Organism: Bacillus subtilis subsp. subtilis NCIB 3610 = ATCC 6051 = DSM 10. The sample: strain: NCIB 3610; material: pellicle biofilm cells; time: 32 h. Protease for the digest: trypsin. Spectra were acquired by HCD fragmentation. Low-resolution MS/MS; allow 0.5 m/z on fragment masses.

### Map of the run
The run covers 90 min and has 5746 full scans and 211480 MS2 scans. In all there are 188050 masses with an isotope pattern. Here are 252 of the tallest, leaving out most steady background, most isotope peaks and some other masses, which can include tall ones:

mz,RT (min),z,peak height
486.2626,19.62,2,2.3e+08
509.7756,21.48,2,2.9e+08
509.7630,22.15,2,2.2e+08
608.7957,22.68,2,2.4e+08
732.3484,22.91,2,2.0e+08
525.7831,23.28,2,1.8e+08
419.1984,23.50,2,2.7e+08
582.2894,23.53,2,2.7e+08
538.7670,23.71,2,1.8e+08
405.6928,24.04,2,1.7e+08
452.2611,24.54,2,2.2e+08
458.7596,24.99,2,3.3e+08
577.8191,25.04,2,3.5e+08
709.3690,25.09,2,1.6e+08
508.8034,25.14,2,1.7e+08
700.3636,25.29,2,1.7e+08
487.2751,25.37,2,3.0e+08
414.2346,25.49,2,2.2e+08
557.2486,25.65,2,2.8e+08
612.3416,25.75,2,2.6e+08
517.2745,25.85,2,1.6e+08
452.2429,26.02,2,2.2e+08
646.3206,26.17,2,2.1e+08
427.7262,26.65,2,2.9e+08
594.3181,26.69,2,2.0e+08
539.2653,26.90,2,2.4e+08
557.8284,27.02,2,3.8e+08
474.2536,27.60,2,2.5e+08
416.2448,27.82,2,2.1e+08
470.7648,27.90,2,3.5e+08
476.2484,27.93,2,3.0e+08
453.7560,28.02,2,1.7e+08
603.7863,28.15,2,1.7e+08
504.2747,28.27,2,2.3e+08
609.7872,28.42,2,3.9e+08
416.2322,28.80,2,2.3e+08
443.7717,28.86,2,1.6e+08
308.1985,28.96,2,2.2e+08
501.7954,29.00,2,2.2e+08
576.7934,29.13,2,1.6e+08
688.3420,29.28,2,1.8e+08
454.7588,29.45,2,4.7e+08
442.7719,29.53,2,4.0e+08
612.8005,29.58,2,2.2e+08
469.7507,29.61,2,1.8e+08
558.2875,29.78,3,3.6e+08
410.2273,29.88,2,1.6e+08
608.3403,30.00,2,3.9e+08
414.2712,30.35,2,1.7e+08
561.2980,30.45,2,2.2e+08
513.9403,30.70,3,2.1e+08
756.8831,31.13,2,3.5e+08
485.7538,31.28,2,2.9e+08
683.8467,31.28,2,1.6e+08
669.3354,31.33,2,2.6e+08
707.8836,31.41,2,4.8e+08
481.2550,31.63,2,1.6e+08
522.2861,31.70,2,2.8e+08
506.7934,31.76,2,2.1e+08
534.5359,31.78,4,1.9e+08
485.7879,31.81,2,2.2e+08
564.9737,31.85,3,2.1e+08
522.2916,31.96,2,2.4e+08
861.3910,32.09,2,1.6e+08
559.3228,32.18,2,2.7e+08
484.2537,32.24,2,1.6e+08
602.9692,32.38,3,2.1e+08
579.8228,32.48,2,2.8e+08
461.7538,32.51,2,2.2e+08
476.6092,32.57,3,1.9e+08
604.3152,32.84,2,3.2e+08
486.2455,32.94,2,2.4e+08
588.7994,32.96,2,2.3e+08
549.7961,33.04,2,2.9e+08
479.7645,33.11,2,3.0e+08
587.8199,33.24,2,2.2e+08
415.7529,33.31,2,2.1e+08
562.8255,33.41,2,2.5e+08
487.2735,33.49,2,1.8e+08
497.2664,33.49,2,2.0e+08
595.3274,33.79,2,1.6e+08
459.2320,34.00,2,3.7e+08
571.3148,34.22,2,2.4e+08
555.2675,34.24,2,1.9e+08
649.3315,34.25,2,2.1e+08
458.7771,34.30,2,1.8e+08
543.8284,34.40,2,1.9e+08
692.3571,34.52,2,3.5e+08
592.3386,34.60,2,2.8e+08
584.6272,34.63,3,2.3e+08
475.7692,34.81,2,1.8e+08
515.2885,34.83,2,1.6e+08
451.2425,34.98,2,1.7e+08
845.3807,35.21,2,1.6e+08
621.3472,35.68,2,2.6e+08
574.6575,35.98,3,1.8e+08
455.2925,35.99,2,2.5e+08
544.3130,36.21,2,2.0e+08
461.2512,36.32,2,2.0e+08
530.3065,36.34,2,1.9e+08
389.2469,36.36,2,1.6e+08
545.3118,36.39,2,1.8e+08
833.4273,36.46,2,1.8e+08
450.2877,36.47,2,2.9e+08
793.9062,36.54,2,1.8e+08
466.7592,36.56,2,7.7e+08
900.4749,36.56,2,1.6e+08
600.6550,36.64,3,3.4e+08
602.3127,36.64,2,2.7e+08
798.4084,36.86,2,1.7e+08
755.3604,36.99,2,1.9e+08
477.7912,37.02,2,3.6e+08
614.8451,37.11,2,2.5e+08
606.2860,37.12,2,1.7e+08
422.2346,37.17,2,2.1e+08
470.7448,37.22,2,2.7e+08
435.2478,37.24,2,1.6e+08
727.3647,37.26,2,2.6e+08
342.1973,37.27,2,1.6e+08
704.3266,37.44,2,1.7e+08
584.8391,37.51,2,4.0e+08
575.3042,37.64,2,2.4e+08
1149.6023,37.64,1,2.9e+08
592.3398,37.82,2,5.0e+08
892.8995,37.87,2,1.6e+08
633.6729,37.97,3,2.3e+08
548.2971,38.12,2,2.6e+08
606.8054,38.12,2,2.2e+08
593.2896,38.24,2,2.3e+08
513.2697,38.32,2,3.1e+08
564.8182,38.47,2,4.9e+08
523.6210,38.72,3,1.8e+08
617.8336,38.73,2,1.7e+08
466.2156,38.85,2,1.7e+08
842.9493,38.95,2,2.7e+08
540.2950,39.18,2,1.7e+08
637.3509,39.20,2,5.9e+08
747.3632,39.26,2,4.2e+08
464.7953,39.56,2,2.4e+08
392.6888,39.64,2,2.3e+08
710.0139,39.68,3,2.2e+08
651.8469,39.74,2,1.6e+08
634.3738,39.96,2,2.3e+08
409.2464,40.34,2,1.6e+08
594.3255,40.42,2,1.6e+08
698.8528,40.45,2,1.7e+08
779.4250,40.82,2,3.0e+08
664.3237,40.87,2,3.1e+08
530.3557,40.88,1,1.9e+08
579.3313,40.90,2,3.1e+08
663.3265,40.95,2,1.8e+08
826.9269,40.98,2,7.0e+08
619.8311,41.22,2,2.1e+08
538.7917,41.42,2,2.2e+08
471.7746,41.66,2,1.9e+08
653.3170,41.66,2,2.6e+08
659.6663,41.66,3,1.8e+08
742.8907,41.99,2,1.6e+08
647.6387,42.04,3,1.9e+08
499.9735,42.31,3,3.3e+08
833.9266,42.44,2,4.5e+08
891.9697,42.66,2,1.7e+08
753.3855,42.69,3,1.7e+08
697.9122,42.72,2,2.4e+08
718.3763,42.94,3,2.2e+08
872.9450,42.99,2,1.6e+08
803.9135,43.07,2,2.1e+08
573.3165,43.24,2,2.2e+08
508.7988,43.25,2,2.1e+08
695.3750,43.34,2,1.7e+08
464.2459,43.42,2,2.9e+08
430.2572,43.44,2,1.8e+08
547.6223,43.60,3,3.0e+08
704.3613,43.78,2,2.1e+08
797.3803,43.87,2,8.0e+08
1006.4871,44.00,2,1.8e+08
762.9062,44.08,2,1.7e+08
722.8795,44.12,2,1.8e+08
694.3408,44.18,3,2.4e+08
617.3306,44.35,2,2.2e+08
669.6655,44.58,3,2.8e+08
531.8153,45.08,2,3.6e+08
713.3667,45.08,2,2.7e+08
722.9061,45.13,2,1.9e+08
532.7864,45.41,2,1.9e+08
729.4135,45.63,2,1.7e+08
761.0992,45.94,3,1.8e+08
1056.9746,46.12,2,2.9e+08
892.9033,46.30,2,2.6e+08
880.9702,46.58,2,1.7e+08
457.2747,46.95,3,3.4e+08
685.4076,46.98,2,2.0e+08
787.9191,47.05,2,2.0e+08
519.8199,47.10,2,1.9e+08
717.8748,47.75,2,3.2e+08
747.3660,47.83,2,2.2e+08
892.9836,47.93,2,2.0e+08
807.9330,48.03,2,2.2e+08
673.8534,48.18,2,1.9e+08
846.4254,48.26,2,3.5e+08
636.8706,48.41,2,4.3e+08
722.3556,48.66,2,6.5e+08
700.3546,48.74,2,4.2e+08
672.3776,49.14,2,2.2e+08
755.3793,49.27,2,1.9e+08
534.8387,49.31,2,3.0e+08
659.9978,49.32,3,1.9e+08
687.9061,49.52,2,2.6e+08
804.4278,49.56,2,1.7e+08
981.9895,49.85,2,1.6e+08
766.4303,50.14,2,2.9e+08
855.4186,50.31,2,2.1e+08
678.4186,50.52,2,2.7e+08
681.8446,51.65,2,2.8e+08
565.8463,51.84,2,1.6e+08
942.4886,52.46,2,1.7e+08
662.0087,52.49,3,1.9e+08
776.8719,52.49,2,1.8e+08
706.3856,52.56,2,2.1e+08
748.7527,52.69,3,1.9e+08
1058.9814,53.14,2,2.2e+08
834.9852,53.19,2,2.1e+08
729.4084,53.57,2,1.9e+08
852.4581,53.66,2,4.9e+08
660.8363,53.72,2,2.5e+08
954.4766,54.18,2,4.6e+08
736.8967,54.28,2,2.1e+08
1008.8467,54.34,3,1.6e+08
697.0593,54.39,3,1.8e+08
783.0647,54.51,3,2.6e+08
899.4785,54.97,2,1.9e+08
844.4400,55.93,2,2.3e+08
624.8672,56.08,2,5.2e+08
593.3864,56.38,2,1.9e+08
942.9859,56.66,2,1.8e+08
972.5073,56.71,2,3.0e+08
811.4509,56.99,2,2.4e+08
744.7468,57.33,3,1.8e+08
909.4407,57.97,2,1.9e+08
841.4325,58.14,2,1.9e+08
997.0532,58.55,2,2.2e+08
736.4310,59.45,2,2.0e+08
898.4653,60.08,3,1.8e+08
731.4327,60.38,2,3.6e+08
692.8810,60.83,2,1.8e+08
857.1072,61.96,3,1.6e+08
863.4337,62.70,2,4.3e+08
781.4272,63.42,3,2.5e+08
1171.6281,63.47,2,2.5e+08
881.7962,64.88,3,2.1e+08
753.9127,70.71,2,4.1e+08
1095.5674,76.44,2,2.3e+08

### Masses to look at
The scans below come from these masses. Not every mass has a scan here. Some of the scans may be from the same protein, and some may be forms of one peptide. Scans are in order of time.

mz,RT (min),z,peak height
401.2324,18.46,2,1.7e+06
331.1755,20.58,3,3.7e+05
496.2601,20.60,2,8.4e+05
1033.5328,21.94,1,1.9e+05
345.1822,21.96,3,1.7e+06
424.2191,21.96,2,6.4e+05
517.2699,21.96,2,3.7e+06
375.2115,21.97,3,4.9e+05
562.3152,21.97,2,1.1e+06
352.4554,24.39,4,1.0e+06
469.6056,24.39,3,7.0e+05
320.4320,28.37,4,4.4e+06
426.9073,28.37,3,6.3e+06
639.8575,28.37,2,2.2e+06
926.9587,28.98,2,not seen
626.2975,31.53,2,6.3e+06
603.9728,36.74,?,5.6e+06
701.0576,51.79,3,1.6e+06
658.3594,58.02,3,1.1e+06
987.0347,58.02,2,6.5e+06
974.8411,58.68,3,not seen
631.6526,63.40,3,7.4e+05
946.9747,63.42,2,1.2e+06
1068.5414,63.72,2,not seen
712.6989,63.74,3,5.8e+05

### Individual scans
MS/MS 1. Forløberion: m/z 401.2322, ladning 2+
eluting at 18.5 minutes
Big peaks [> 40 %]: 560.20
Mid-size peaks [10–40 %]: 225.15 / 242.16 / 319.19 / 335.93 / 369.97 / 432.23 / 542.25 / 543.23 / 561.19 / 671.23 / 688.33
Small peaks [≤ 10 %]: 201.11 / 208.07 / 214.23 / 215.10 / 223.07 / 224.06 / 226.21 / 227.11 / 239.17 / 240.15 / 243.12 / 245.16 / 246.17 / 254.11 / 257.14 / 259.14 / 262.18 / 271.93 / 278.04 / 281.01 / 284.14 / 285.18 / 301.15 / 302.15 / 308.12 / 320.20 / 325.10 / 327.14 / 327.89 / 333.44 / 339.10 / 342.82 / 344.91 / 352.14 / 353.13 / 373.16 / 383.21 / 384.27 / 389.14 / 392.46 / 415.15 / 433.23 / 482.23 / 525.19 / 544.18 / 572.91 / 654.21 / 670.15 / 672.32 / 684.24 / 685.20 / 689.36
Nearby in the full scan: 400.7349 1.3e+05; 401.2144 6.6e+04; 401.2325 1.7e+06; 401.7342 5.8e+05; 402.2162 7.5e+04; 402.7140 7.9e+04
Assignments:
y2 +SR	262.18
y3 +G	319.19
y4 +I	432.23
y5 +Q	560.20
y6 +Q	688.33
b2 +LQ	242.16
y3-NH3	302.15
y5-H2O	542.25
y6-NH3	671.23
b2-H2O	224.06
b2-NH3	225.15
b3-NH3	353.13
y4 13C	433.23
y5 13C	561.19
y6-NH3 13C	672.32
y6 13C	689.36
Best hit: LQQIGSR
Confidence in the match: 99%
From: Uncharacterized HTH-type transcriptional regulator YkoM (ykoM, O34949)

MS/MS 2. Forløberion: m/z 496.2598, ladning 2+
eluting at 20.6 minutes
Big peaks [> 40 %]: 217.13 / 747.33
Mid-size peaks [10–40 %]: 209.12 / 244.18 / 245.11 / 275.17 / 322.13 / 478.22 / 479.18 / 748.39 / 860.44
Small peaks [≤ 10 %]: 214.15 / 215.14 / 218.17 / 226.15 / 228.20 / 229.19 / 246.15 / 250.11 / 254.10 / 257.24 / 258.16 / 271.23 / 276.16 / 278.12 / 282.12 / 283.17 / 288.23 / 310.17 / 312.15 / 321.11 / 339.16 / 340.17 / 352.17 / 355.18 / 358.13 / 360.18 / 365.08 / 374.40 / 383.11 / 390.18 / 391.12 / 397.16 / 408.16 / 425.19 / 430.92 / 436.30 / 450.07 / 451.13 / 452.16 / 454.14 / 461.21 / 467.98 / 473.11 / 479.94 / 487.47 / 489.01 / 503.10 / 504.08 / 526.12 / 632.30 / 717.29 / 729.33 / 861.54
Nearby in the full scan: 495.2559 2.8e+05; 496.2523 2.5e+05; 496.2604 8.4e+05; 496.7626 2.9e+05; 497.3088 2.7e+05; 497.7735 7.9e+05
Assignments:
y2 +KK	275.17
y3 +D	390.18
y5 +EI	632.30
y6 +D	747.33
y7 +I	860.44
b2 +MI	245.11
b3 +D	360.18
b6 +EID	717.29
y6-H2O	729.33
a2	217.13
precursor-H2O 2+	487.47
y6 13C	748.39
y7 13C	861.54
Best hit: MIDEIDKK
Confidence in the match: 99%
From: HTH-type transcriptional regulator LrpA (lrpA, P96652)

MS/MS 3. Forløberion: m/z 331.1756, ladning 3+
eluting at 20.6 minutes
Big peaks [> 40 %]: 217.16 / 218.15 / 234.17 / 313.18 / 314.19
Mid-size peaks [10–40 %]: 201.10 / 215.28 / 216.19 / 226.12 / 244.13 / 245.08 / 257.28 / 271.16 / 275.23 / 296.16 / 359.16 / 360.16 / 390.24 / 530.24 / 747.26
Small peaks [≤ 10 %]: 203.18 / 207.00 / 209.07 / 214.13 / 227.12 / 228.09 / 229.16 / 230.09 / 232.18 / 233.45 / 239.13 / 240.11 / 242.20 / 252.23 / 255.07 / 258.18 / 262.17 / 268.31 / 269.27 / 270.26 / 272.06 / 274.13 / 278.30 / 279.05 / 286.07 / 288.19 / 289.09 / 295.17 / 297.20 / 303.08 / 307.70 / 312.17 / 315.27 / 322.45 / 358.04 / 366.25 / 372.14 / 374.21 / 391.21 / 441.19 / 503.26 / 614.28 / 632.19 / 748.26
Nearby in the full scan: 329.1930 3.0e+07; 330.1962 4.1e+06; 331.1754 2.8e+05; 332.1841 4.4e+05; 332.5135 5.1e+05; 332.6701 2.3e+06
Same neutral mass as scan 2, in a different charge state and at about the same time. Recurring here: that scan's b3, y2, y3, y5 and y6.
Assignments:
y2 +KK	275.23
y3 +D	390.24
y4 +I	503.26
y4 2+	252.23
y5 +E	632.19
y6 +D	747.26
y6 2+	374.21
b3 +MID	360.16
b6 2+ +EID	359.16
y3-H2O	372.14
a2	217.16
y3 13C	391.21
y6 13C	748.26
Best hit: MIDEIDKK
Confidence in the match: 98%
From: HTH-type transcriptional regulator LrpA (lrpA, P96652)

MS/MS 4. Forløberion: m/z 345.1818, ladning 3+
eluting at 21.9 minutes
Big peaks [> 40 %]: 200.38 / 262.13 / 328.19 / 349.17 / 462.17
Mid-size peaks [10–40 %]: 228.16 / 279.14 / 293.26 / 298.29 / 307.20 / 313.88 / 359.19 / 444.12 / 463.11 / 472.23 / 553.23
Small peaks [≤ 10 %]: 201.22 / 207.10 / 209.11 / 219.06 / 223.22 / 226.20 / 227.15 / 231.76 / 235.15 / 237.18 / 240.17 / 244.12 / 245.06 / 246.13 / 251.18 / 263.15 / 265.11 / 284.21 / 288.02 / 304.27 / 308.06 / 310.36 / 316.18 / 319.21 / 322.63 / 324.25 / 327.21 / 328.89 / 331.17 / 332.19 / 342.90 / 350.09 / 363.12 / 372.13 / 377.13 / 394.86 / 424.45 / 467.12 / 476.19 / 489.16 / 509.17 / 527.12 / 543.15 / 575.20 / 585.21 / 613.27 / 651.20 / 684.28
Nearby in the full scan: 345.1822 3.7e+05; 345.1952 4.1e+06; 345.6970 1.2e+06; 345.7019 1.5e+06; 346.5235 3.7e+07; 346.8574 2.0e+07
Assignments:
y2 +DK	262.13
y3 +T	363.12
y4 +L	476.19
y5 +H	613.27
y5 2+	307.20
y6 +A	684.28
b8 2+	444.12
y2-H2O	244.12
y5-H2O 2+	298.29
Best hit: SVYAHLTDK
Confidence in the match: 99%
From: Uncharacterized HTH-type transcriptional regulator YkoM (ykoM, O34949)

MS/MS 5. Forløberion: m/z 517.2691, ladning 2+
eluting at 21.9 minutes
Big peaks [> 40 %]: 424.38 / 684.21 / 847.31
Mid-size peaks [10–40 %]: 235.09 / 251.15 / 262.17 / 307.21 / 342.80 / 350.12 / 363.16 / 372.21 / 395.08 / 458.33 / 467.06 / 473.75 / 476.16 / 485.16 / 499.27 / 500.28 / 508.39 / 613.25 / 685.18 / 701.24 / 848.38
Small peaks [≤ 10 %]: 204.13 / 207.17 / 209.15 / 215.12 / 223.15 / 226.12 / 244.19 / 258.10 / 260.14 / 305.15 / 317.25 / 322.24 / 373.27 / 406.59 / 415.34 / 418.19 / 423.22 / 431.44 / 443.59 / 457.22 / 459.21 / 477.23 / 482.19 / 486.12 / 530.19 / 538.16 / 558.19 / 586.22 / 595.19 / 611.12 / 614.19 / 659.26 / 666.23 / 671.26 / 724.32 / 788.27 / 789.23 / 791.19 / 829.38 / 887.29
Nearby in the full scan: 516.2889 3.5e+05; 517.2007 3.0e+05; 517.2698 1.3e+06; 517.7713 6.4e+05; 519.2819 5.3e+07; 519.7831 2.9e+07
Same neutral mass as scan 4, at another charge and at about the same time. The peaks in common include scan 4's y2, y3, y4, y5, y5 2+ and y6.
Assignments:
y2 +DK	262.17
y3 +T	363.16
y4 +L	476.16
y5 +H	613.25
y5 2+	307.21
y6 +A	684.21
y6 2+	342.80
y7 +Y	847.31
y7 2+	424.38
y8 2+ +V	473.75
b3 +SVY	350.12
b5 +AH	558.19
b6 +L	671.26
b8 +TD	887.29
y5-H2O	595.19
y6-H2O	666.23
y7-H2O	829.38
a3	322.24
a5	530.19
precursor-H2O 2+	508.39
y4 13C	477.23
y5 13C	614.19
y6 13C	685.18
y7 13C	848.38
Best hit: SVYAHLTDK
Confidence in the match: 99%
From: Uncharacterized HTH-type transcriptional regulator YkoM (ykoM, O34949)

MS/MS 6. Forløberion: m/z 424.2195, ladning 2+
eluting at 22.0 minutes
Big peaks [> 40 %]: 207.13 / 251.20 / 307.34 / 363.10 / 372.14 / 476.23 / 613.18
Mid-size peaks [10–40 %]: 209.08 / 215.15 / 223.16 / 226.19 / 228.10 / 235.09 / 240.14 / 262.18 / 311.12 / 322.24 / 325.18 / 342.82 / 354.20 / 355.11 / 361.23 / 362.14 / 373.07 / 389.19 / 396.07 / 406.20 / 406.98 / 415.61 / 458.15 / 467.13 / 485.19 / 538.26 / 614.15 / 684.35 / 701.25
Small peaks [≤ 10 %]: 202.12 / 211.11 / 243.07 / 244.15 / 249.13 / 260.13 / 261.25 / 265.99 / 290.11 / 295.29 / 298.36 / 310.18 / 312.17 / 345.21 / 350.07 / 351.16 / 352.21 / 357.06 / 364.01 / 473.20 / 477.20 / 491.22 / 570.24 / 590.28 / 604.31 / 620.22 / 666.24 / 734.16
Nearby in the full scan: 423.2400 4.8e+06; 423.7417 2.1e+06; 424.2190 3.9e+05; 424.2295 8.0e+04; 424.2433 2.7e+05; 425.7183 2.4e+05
Against scan 4, this peptide measures about 186.10 Da lighter. The two peak together, so the shorter may have broken off the longer in the ion source. Recurring here: that scan's y2, y3, y4, y5, y5 2+ and y6.
Assignments:
y2 +DK	262.18
y3 +T	363.10
y4 +L	476.23
y5 +H	613.18
y5 2+	307.34
y6 +A	684.35
y6 2+	342.82
b2 +YA	235.09
b3 +H	372.14
b4 +L	485.19
b6 +TD	701.25
y2-H2O	244.15
y6-H2O	666.24
b3-H2O	354.20
b4-H2O	467.13
a2	207.13
y3 13C	364.01
b3 13C	373.07
y4 13C	477.20
y5 13C	614.15
Best hit: YAHLTDK
Confidence in the match: 99%
From: Uncharacterized HTH-type transcriptional regulator YkoM (ykoM, O34949)

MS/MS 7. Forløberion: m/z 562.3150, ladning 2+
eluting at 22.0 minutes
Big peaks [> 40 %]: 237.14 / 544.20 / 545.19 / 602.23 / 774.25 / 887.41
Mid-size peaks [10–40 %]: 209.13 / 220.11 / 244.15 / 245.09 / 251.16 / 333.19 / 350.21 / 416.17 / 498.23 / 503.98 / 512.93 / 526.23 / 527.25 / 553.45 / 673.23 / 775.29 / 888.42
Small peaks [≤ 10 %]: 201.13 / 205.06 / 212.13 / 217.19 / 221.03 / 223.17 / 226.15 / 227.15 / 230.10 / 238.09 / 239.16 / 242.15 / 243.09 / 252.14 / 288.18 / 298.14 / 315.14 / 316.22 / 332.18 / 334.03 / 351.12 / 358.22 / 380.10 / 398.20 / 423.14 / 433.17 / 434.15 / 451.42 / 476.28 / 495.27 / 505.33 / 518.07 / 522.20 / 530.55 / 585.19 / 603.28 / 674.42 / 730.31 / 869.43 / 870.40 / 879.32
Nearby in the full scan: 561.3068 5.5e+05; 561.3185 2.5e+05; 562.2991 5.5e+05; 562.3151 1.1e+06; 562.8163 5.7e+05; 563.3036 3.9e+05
Assignments:
y3 +ASR	333.19
y4 +T	434.15
y6 +PA	602.23
y7 +A	673.23
y8 +T	774.25
y9 +L	887.41
y10 2+ +H	512.93
b2 +VH	237.14
b3 +L	350.21
b5 +TA	522.20
y3-H2O	315.14
y4-H2O	416.17
y6-NH3	585.19
y9-H2O	869.43
b3-H2O	332.18
b4-H2O	433.17
a2	209.13
a4	423.14
y2-H2O or y5-H2O 2+	244.15
precursor-H2O 2+	553.45
b3 13C	351.12
y6 13C	603.28
y7 13C	674.42
y8 13C	775.29
y9 13C	888.42
Best hit: VHLTAPATASR
Confidence in the match: 99%
From: HTH-type transcriptional regulator LrpA (lrpA, P96652)

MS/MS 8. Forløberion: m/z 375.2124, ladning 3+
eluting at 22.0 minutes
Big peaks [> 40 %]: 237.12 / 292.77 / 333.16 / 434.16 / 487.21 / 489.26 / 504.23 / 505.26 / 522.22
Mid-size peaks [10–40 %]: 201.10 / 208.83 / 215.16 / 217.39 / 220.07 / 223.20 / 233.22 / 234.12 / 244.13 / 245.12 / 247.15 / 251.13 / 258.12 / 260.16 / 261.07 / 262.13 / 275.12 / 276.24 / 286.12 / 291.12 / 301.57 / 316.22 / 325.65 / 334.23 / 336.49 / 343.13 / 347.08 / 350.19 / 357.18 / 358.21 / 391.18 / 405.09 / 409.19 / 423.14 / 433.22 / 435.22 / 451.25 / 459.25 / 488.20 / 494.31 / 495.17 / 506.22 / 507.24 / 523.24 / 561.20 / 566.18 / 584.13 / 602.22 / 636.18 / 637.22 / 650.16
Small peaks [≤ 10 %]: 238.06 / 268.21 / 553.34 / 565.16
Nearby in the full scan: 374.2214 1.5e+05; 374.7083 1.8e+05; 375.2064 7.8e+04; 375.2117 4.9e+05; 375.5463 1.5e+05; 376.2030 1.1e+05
Same neutral mass as scan 7, at another charge and at about the same time. Recurring here: that scan's b2, b3, b5, y3, y4 and y6.
Assignments:
y2 +SR	262.13
y3 +A	333.16
y4 +T	434.16
y5 +A	505.26
y6 +P	602.22
b2 +VH	237.12
b3 +L	350.19
b4 +T	451.25
b5 +A	522.22
b4-H2O	433.22
y2-H2O or y5-H2O 2+	244.13
y4 13C	435.22
y5 13C	506.22
b5 13C	523.24
Best hit: VHLTAPATASR
Confidence in the match: 99%
From: HTH-type transcriptional regulator LrpA (lrpA, P96652)

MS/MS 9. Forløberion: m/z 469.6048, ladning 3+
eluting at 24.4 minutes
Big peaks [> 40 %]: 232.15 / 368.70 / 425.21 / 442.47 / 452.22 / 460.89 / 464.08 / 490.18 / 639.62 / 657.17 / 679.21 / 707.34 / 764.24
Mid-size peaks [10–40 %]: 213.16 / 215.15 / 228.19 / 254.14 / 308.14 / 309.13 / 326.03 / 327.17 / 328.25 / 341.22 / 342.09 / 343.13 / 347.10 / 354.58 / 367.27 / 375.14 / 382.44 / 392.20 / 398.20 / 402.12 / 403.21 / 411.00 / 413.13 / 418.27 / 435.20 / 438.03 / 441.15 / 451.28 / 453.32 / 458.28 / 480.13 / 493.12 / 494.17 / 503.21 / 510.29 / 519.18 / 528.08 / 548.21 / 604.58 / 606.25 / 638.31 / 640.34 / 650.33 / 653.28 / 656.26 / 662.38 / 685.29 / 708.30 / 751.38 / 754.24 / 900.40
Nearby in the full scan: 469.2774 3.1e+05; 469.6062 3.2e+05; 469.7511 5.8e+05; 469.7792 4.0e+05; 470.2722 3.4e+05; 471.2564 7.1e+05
Assignments:
y3 +LFR	435.20
y4 +L	548.21
y5 +H	685.29
y7 +SQ	900.40
y8 2+ +H	519.18
y10 2+ +GI	604.58
y11 2+ +A	639.62
b5 2+	254.14
Best hit: KAGIHSQHLLFR
Confidence in the match: 95%
From: Uncharacterized HTH-type transcriptional regulator YkoM (ykoM, O34949)

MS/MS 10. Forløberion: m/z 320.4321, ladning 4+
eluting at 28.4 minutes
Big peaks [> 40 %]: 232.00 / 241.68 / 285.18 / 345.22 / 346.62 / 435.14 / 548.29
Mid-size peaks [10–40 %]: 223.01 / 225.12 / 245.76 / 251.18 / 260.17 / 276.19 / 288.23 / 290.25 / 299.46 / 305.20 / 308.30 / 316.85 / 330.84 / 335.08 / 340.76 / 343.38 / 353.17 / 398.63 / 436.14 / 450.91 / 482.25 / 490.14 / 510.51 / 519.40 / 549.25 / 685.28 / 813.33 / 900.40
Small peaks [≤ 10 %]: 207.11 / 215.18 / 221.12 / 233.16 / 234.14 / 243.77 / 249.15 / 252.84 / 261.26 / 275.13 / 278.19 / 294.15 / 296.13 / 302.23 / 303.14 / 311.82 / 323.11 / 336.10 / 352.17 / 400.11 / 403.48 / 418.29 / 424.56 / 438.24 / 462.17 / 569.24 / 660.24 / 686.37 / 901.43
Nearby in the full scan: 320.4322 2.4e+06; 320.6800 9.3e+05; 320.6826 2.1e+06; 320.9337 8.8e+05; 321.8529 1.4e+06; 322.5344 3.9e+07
Relative to scan 9, the neutral mass is about 128.09 Da lighter. Shared peaks include that scan's y3, y4, y5, y7 and y8 2+.
Assignments:
y3 +LFR	435.14
y4 +L	548.29
y5 +H	685.28
y5 2+	343.38
y6 +Q	813.33
y7 +S	900.40
y7 2+	450.91
y8 2+ +H	519.40
y8 3+	346.62
y3 13C	436.14
y4 13C	549.25
y5 13C	686.37
y7 13C	901.43
Best hit: AGIHSQHLLFR
Confidence in the match: 95%
From: Uncharacterized HTH-type transcriptional regulator YkoM (ykoM, O34949)

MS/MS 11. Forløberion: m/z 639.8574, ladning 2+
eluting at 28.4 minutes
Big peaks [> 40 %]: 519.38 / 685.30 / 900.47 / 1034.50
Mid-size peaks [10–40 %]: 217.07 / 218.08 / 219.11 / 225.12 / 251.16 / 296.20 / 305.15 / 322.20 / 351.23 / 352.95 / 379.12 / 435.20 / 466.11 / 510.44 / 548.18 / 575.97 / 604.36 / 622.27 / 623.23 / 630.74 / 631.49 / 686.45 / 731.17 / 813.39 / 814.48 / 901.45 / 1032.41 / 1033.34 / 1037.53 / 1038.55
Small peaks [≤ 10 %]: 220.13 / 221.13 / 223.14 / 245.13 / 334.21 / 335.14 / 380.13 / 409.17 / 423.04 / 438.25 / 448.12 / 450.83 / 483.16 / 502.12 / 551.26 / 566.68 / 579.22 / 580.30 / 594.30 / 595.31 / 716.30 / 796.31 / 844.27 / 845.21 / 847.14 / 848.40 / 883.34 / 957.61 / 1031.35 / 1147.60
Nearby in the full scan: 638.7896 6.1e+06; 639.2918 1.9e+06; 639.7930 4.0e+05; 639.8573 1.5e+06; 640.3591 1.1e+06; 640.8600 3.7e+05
Same neutral mass as scan 10, at another charge and at about the same time. Shared peaks include scan 10's y3, y4, y5, y6, y7, y7 2+ and y8 2+.
Assignments:
y2 +FR	322.20
y3 +L	435.20
y4 +L	548.18
y5 +H	685.30
y6 +Q	813.39
y7 +S	900.47
y7 2+	450.83
y8 +H	1037.53
y8 2+	519.38
y9 2+ +I	575.97
y10 2+ +G	604.36
b4	379.12
b5 +S	466.11
b6 +Q	594.30
b7 +H	731.17
b8 +L	844.27
y2-NH3	305.15
y6-NH3	796.31
y7-NH3	883.34
y8-H2O 2+	510.44
b5-H2O	448.12
a4	351.23
precursor-H2O 2+	630.74
b4 13C	380.13
y5 13C	686.45
y6 13C	814.48
y7 13C	901.45
y8 13C	1038.55
Best hit: AGIHSQHLLFR
Confidence in the match: 99%
From: Uncharacterized HTH-type transcriptional regulator YkoM (ykoM, O34949)

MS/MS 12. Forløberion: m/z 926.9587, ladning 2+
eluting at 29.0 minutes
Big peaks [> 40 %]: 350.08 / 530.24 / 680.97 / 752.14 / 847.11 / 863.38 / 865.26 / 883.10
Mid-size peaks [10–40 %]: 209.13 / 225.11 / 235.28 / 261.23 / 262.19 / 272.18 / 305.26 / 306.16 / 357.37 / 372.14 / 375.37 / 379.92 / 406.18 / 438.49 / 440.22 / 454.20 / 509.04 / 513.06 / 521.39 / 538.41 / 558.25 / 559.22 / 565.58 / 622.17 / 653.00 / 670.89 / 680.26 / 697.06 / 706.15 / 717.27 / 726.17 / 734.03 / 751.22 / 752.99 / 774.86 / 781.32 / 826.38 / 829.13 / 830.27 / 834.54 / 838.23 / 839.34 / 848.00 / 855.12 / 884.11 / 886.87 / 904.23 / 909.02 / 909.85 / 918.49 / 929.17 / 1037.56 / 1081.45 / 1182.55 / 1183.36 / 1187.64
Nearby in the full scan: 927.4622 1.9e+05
Against scan 5, the neutral mass is about 819.38 Da heavier. The peaks in common include that scan's b3, b5 and y2. Moved by the same mass: that scan's y3 to 1182.55 (y10 here).
Assignments:
y2 +DK	262.19
y3 +L	375.37
y4 +Y	538.41
y6 +NE	781.32
y7 +G	838.23
y9 +DK	1081.45
y10 +T	1182.55
b3 +SVY	350.08
b5 +AH	558.25
a5	530.24
y10 13C	1183.36
Best hit: SVYAHLTDKGNEYLDK
Confidence in the match: 99%
From: Uncharacterized HTH-type transcriptional regulator YkoM (ykoM, O34949)

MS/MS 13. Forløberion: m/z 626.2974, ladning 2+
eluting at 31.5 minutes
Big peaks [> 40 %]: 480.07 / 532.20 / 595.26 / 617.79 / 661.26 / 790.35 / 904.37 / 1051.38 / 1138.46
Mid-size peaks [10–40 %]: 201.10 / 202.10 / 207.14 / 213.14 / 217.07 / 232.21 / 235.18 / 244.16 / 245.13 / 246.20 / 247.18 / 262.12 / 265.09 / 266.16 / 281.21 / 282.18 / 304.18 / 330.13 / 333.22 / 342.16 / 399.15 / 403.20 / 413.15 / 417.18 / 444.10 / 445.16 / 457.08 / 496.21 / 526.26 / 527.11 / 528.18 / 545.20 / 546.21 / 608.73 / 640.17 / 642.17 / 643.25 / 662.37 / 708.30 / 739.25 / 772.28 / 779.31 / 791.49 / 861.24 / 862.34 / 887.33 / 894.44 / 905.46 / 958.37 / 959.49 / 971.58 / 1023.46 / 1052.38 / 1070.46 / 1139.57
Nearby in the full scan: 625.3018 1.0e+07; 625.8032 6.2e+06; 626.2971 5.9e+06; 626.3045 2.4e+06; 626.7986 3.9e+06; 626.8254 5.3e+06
Assignments:
y2 +ER	304.18
y3 +V	403.20
y4 +E	532.20
y5 +E	661.26
y6 +E	790.35
y7 +N	904.37
y8 +F	1051.38
y8 2+	526.26
y9 +S	1138.46
b2 +LS	201.10
y5-H2O	643.25
y6-H2O	772.28
y7-NH3	887.33
b3-H2O	330.13
b4-H2O	444.10
y5 13C	662.37
y6 13C	791.49
y7 13C	905.46
y8 13C	1052.38
y9 13C	1139.57
Best hit: LSFNEEEVER
Confidence in the match: 99%
From: Uncharacterized HTH-type transcriptional regulator YkoM (ykoM, O34949)

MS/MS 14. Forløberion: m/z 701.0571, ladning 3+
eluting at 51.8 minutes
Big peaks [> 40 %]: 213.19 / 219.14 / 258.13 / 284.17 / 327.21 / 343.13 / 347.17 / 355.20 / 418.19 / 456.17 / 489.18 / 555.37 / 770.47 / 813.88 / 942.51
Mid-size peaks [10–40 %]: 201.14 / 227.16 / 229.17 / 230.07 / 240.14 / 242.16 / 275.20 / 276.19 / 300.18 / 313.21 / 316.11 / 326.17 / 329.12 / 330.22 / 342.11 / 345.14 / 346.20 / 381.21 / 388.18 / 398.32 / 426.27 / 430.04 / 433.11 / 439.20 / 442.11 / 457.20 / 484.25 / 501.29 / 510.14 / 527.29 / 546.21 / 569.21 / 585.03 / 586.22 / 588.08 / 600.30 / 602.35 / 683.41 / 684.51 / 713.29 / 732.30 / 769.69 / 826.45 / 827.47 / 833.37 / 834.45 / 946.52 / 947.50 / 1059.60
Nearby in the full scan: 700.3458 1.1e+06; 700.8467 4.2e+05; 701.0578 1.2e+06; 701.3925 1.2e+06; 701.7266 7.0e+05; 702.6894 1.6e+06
Assignments:
y2 +KK	275.20
y3 +L	388.18
y4 +L	501.29
y5 +V	600.30
y7 +LI	826.45
y13 2+	769.69
y14 2+ +S	813.88
y17 2+ +SGL	942.51
b2 +AF	219.14
y4-NH3	484.25
b2-H2O	201.14
b4-H2O	345.14
Best hit: AFSGLSPDEQDQLIVLLKK
Confidence in the match: 99%
From: Uncharacterized HTH-type transcriptional regulator YkoM (ykoM, O34949)

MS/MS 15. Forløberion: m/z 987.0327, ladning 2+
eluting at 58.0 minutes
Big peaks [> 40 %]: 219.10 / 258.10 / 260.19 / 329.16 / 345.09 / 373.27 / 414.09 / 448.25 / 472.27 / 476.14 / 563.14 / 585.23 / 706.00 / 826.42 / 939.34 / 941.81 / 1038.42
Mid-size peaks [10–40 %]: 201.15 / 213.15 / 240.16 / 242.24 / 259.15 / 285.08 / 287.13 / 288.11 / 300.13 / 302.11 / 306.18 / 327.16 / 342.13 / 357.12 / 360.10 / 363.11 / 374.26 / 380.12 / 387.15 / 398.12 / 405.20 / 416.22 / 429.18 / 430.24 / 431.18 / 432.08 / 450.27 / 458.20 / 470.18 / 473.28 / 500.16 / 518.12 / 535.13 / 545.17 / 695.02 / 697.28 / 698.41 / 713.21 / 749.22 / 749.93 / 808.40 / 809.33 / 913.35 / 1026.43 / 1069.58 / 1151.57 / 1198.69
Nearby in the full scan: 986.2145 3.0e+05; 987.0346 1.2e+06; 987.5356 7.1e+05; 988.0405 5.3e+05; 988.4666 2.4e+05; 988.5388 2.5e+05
Against scan 14, the neutral mass is about 128.10 Da lighter. Shared peaks include scan 14's b2. Shifted by that mass, divided by the ion's charge: that scan's y3 to 260.19 (y2 here), y4 to 373.27 (y3 here), y5 to 472.27 (y4 here), y7 to 698.41 (y6 here), y13 2+ to 706.00 (y12 2+ here).
Assignments:
y2 +LK	260.19
y3 +L	373.27
y4 +V	472.27
y5 +I	585.23
y6 +L	698.41
y7 +Q	826.42
y9 +QD	1069.58
y10 +E	1198.69
y12 2+ +PD	706.00
y13 2+ +S	749.22
b2 +AF	219.10
b3 +S	306.18
b4 +G	363.11
b5 +L	476.14
b6 +S	563.14
y2-H2O	242.24
y7-H2O	808.40
b2-H2O	201.15
b4-H2O	345.09
b5-H2O	458.20
b6-H2O	545.17
a6 or y9 2+	535.13
y3 13C	374.26
y4 13C	473.28
Best hit: AFSGLSPDEQDQLIVLLK
Confidence in the match: 99%
From: Uncharacterized HTH-type transcriptional regulator YkoM (ykoM, O34949)

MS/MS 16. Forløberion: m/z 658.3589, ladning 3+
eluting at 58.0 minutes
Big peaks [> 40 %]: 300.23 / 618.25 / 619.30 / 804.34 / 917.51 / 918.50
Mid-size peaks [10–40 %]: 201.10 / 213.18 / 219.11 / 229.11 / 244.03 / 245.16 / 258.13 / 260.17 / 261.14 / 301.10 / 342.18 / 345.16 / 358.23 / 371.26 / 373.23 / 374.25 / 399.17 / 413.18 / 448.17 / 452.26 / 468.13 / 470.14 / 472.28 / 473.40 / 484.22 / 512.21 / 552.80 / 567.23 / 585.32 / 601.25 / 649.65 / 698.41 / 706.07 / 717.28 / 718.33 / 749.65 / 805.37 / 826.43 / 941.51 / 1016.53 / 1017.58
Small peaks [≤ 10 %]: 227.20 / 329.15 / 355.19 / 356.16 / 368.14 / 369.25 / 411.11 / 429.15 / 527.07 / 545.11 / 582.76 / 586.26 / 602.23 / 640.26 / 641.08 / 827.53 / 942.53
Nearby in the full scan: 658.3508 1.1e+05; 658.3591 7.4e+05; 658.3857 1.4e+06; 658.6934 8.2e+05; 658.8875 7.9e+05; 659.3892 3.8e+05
The same neutral mass as scan 15, at another charge and at about the same time. The peaks in common include that scan's y2, y3, y4, y5, y6, y7, y12 2+ and y13 2+.
Assignments:
y2 +LK	260.17
y3 +L	373.23
y4 +V	472.28
y5 +I	585.32
y6 +L	698.41
y7 +Q	826.43
y8 +D	941.51
y12 2+	706.07
y13 2+ +S	749.65
b2 +AF	219.11
y3-H2O	355.19
y3-NH3	356.16
a5	448.17
y5 13C	586.26
y8 13C	942.53
Best hit: AFSGLSPDEQDQLIVLLK
Confidence in the match: 90%
From: Uncharacterized HTH-type transcriptional regulator YkoM (ykoM, O34949)

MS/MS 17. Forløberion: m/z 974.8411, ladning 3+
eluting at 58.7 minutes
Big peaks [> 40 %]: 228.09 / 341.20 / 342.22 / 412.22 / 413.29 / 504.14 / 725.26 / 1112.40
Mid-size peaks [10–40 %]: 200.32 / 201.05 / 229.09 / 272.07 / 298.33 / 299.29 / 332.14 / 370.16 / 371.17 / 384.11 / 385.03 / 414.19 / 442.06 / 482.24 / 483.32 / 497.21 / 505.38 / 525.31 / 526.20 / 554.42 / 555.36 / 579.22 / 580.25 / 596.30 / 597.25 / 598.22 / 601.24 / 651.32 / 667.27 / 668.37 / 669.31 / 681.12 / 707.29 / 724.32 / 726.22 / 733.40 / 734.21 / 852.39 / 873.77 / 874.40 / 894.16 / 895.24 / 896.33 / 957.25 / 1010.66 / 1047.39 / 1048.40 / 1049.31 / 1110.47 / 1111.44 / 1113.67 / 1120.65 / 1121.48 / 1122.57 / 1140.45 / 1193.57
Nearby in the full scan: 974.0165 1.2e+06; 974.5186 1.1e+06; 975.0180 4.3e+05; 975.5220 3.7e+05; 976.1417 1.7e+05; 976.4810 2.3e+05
Assignments: nothing assigned
Best hit: unknown

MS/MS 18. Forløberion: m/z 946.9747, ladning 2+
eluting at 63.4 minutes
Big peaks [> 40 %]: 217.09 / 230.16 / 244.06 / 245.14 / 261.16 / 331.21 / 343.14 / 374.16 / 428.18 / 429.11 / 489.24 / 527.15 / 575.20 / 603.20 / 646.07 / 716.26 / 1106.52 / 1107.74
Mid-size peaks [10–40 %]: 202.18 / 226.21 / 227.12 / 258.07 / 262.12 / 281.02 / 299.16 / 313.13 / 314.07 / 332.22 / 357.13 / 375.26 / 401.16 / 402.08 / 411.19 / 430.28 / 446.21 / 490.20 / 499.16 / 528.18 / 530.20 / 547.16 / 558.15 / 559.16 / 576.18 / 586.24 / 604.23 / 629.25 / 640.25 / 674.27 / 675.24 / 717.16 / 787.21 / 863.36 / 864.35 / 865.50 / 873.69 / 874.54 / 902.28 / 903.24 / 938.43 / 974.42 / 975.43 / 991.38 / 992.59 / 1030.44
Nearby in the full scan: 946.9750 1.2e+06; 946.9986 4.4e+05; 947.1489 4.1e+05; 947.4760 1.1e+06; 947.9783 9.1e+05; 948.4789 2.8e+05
Assignments:
y2 +NK	261.16
y3 +L	374.16
y4 +D	489.24
y5 +N	603.20
y6 +L	716.26
y7 +F	863.36
y8 +Q	991.38
y9 +D	1106.52
y15 2+	873.69
b4	446.21
b5 +E	575.20
b6 +V	674.27
b8 +LD	902.28
b9 +Q	1030.44
y3-NH3	357.13
y5-NH3	586.24
b2-H2O	227.12
b4-H2O	428.18
b5-NH3	558.15
a2	217.09
y3 13C	375.26
y5 13C	604.23
Best hit: FPSNEVLDQFLNDLNK
Confidence in the match: 99%
From: HTH-type transcriptional regulator LrpA (lrpA, P96652)

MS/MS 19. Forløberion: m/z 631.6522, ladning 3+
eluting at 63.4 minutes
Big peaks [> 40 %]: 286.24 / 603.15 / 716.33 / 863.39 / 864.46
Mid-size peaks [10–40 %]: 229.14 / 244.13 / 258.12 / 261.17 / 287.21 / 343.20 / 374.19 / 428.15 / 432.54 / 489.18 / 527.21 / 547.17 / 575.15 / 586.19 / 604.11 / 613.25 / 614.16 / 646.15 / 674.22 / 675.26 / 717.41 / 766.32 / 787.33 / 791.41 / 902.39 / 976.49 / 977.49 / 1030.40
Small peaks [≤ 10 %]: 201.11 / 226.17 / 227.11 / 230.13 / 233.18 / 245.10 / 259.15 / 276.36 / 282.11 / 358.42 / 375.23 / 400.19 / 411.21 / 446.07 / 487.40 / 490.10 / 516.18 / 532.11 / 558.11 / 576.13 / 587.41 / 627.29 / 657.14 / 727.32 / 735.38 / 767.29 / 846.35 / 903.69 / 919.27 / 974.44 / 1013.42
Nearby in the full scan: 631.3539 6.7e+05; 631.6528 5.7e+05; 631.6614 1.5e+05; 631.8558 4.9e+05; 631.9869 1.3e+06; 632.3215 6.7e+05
Same neutral mass as scan 18, in a different charge state and at about the same time. The peaks in common include that scan's b8, b9, y2, y3, y4, y5, y6 and y7.
Assignments:
y2 +NK	261.17
y3 +L	374.19
y4 +D	489.18
y5 +N	603.15
y6 +L	716.33
y7 +F	863.39
b4	446.07
b5 +E	575.15
b6 +V	674.22
b7 +L	787.33
b8 +D	902.39
b9 +Q	1030.40
b9 2+	516.18
y5-NH3	586.19
y7-NH3	846.35
y8-NH3	974.44
b4-H2O	428.15
b5-NH3	558.11
b6-NH3	657.14
b9-NH3	1013.42
a5	547.17
y4 13C	490.10
b5 13C	576.13
y5 13C	604.11
b6 13C	675.26
y6 13C	717.41
Best hit: FPSNEVLDQFLNDLNK
Confidence in the match: 99%
From: HTH-type transcriptional regulator LrpA (lrpA, P96652)

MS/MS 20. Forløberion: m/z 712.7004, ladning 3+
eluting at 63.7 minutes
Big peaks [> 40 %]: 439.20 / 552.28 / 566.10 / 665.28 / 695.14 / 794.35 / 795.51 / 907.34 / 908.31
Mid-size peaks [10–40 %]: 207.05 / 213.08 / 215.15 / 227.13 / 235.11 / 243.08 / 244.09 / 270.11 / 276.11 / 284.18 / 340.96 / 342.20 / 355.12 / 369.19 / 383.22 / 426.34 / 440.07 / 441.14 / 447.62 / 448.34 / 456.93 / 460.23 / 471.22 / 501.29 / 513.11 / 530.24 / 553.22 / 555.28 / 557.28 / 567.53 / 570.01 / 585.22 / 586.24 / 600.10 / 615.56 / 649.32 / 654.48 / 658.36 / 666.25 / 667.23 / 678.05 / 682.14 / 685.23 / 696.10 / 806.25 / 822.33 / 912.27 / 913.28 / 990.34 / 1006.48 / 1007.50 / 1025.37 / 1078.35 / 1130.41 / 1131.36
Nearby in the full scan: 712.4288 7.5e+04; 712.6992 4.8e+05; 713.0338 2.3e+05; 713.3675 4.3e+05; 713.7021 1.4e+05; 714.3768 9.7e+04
Assignments:
y2 +TR	276.11
y3 +Y	439.20
y4 +L	552.28
y5 +L	665.28
y6 +E	794.35
y8 +VL	1006.48
b4	471.22
b5 +N	585.22
b6 +P	682.14
b8 +TE	912.27
b8 2+	456.93
b9 2+ +F	530.24
b10 +A	1130.41
b10 2+	566.10
b11 2+ +V	615.56
y7 or y15 2+	907.34
y3 13C	440.07
y4 13C	553.22
y8 13C	1007.50
b10 13C	1131.36
Best hit: EHGFNPTEFAVLELLYTR
Confidence in the match: 99%
From: Uncharacterized HTH-type transcriptional regulator YkoM (ykoM, O34949)

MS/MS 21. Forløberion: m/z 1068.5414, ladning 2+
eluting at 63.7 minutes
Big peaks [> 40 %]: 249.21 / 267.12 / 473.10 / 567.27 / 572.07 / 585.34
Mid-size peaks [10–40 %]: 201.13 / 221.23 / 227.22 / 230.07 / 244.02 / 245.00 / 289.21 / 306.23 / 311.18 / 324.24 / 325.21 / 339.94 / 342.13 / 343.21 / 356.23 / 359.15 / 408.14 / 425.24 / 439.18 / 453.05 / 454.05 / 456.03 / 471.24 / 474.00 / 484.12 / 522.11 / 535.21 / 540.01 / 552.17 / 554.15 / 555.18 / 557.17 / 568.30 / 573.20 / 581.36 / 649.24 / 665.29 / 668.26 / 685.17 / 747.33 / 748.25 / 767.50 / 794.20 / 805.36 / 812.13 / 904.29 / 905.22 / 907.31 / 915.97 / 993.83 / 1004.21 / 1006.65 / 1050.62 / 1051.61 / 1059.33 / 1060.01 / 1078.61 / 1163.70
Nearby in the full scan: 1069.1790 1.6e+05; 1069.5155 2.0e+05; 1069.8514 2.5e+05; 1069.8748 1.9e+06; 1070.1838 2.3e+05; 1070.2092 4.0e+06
Same neutral mass as scan 20, at another charge and at about the same time. Recurring here: scan 20's b4, b5, y3, y4 and y8.
Assignments:
y3 +YTR	439.18
y4 +L	552.17
y8	1006.65
y17 2+	1004.21
b2 +EH	267.12
b3 +G	324.24
b4 +F	471.24
b5 +N	585.34
y4-NH3	535.21
b2-H2O	249.21
b3-H2O	306.23
b4-H2O	453.05
b5-H2O	567.27
a5	557.17
b6-NH3 or y5	665.29
y7 or y15 2+	907.31
Best hit: EHGFNPTEFAVLELLYTR
Confidence in the match: 99%
From: Uncharacterized HTH-type transcriptional regulator YkoM (ykoM, O34949)

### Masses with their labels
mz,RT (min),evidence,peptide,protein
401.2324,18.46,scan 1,LQQIGSR,ykoM
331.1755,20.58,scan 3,MIDEIDKK,lrpA
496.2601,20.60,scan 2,MIDEIDKK,lrpA
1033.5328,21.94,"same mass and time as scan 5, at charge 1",SVYAHLTDK,ykoM
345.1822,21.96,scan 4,SVYAHLTDK,ykoM
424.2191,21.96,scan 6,YAHLTDK,ykoM
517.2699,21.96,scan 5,SVYAHLTDK,ykoM
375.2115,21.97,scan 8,VHLTAPATASR,lrpA
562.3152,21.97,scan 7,VHLTAPATASR,lrpA
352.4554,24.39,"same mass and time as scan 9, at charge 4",KAGIHSQHLLFR,ykoM
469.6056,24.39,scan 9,KAGIHSQHLLFR,ykoM
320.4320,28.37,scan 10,AGIHSQHLLFR,ykoM
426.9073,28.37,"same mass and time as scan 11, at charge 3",AGIHSQHLLFR,ykoM
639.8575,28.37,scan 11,AGIHSQHLLFR,ykoM
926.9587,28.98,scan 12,SVYAHLTDKGNEYLDK,ykoM
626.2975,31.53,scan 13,LSFNEEEVER,ykoM
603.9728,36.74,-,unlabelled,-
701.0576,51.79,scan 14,AFSGLSPDEQDQLIVLLKK,ykoM
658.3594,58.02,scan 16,AFSGLSPDEQDQLIVLLK,ykoM
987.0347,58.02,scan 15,AFSGLSPDEQDQLIVLLK,ykoM
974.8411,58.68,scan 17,unlabelled,-
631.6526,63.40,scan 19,FPSNEVLDQFLNDLNK,lrpA
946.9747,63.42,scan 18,FPSNEVLDQFLNDLNK,lrpA
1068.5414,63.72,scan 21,EHGFNPTEFAVLELLYTR,ykoM
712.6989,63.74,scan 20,EHGFNPTEFAVLELLYTR,ykoM

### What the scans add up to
- Scans 1, 4, 5, 6, 9, 10, 11, 12, 13, 14, 15, 16, 20 and 21: 10 peptides of Uncharacterized HTH-type transcriptional regulator YkoM (ykoM, O34949). These scans cover residues 4-13, 38-55, 60-66, 98-113 and 125-154 of its 154 residues.
- Scans 2, 3, 7, 8, 18 and 19: 3 peptides of HTH-type transcriptional regulator LrpA (lrpA, P96652). These scans cover residues 1-8, 28-38 and 109-124 of its 136 residues.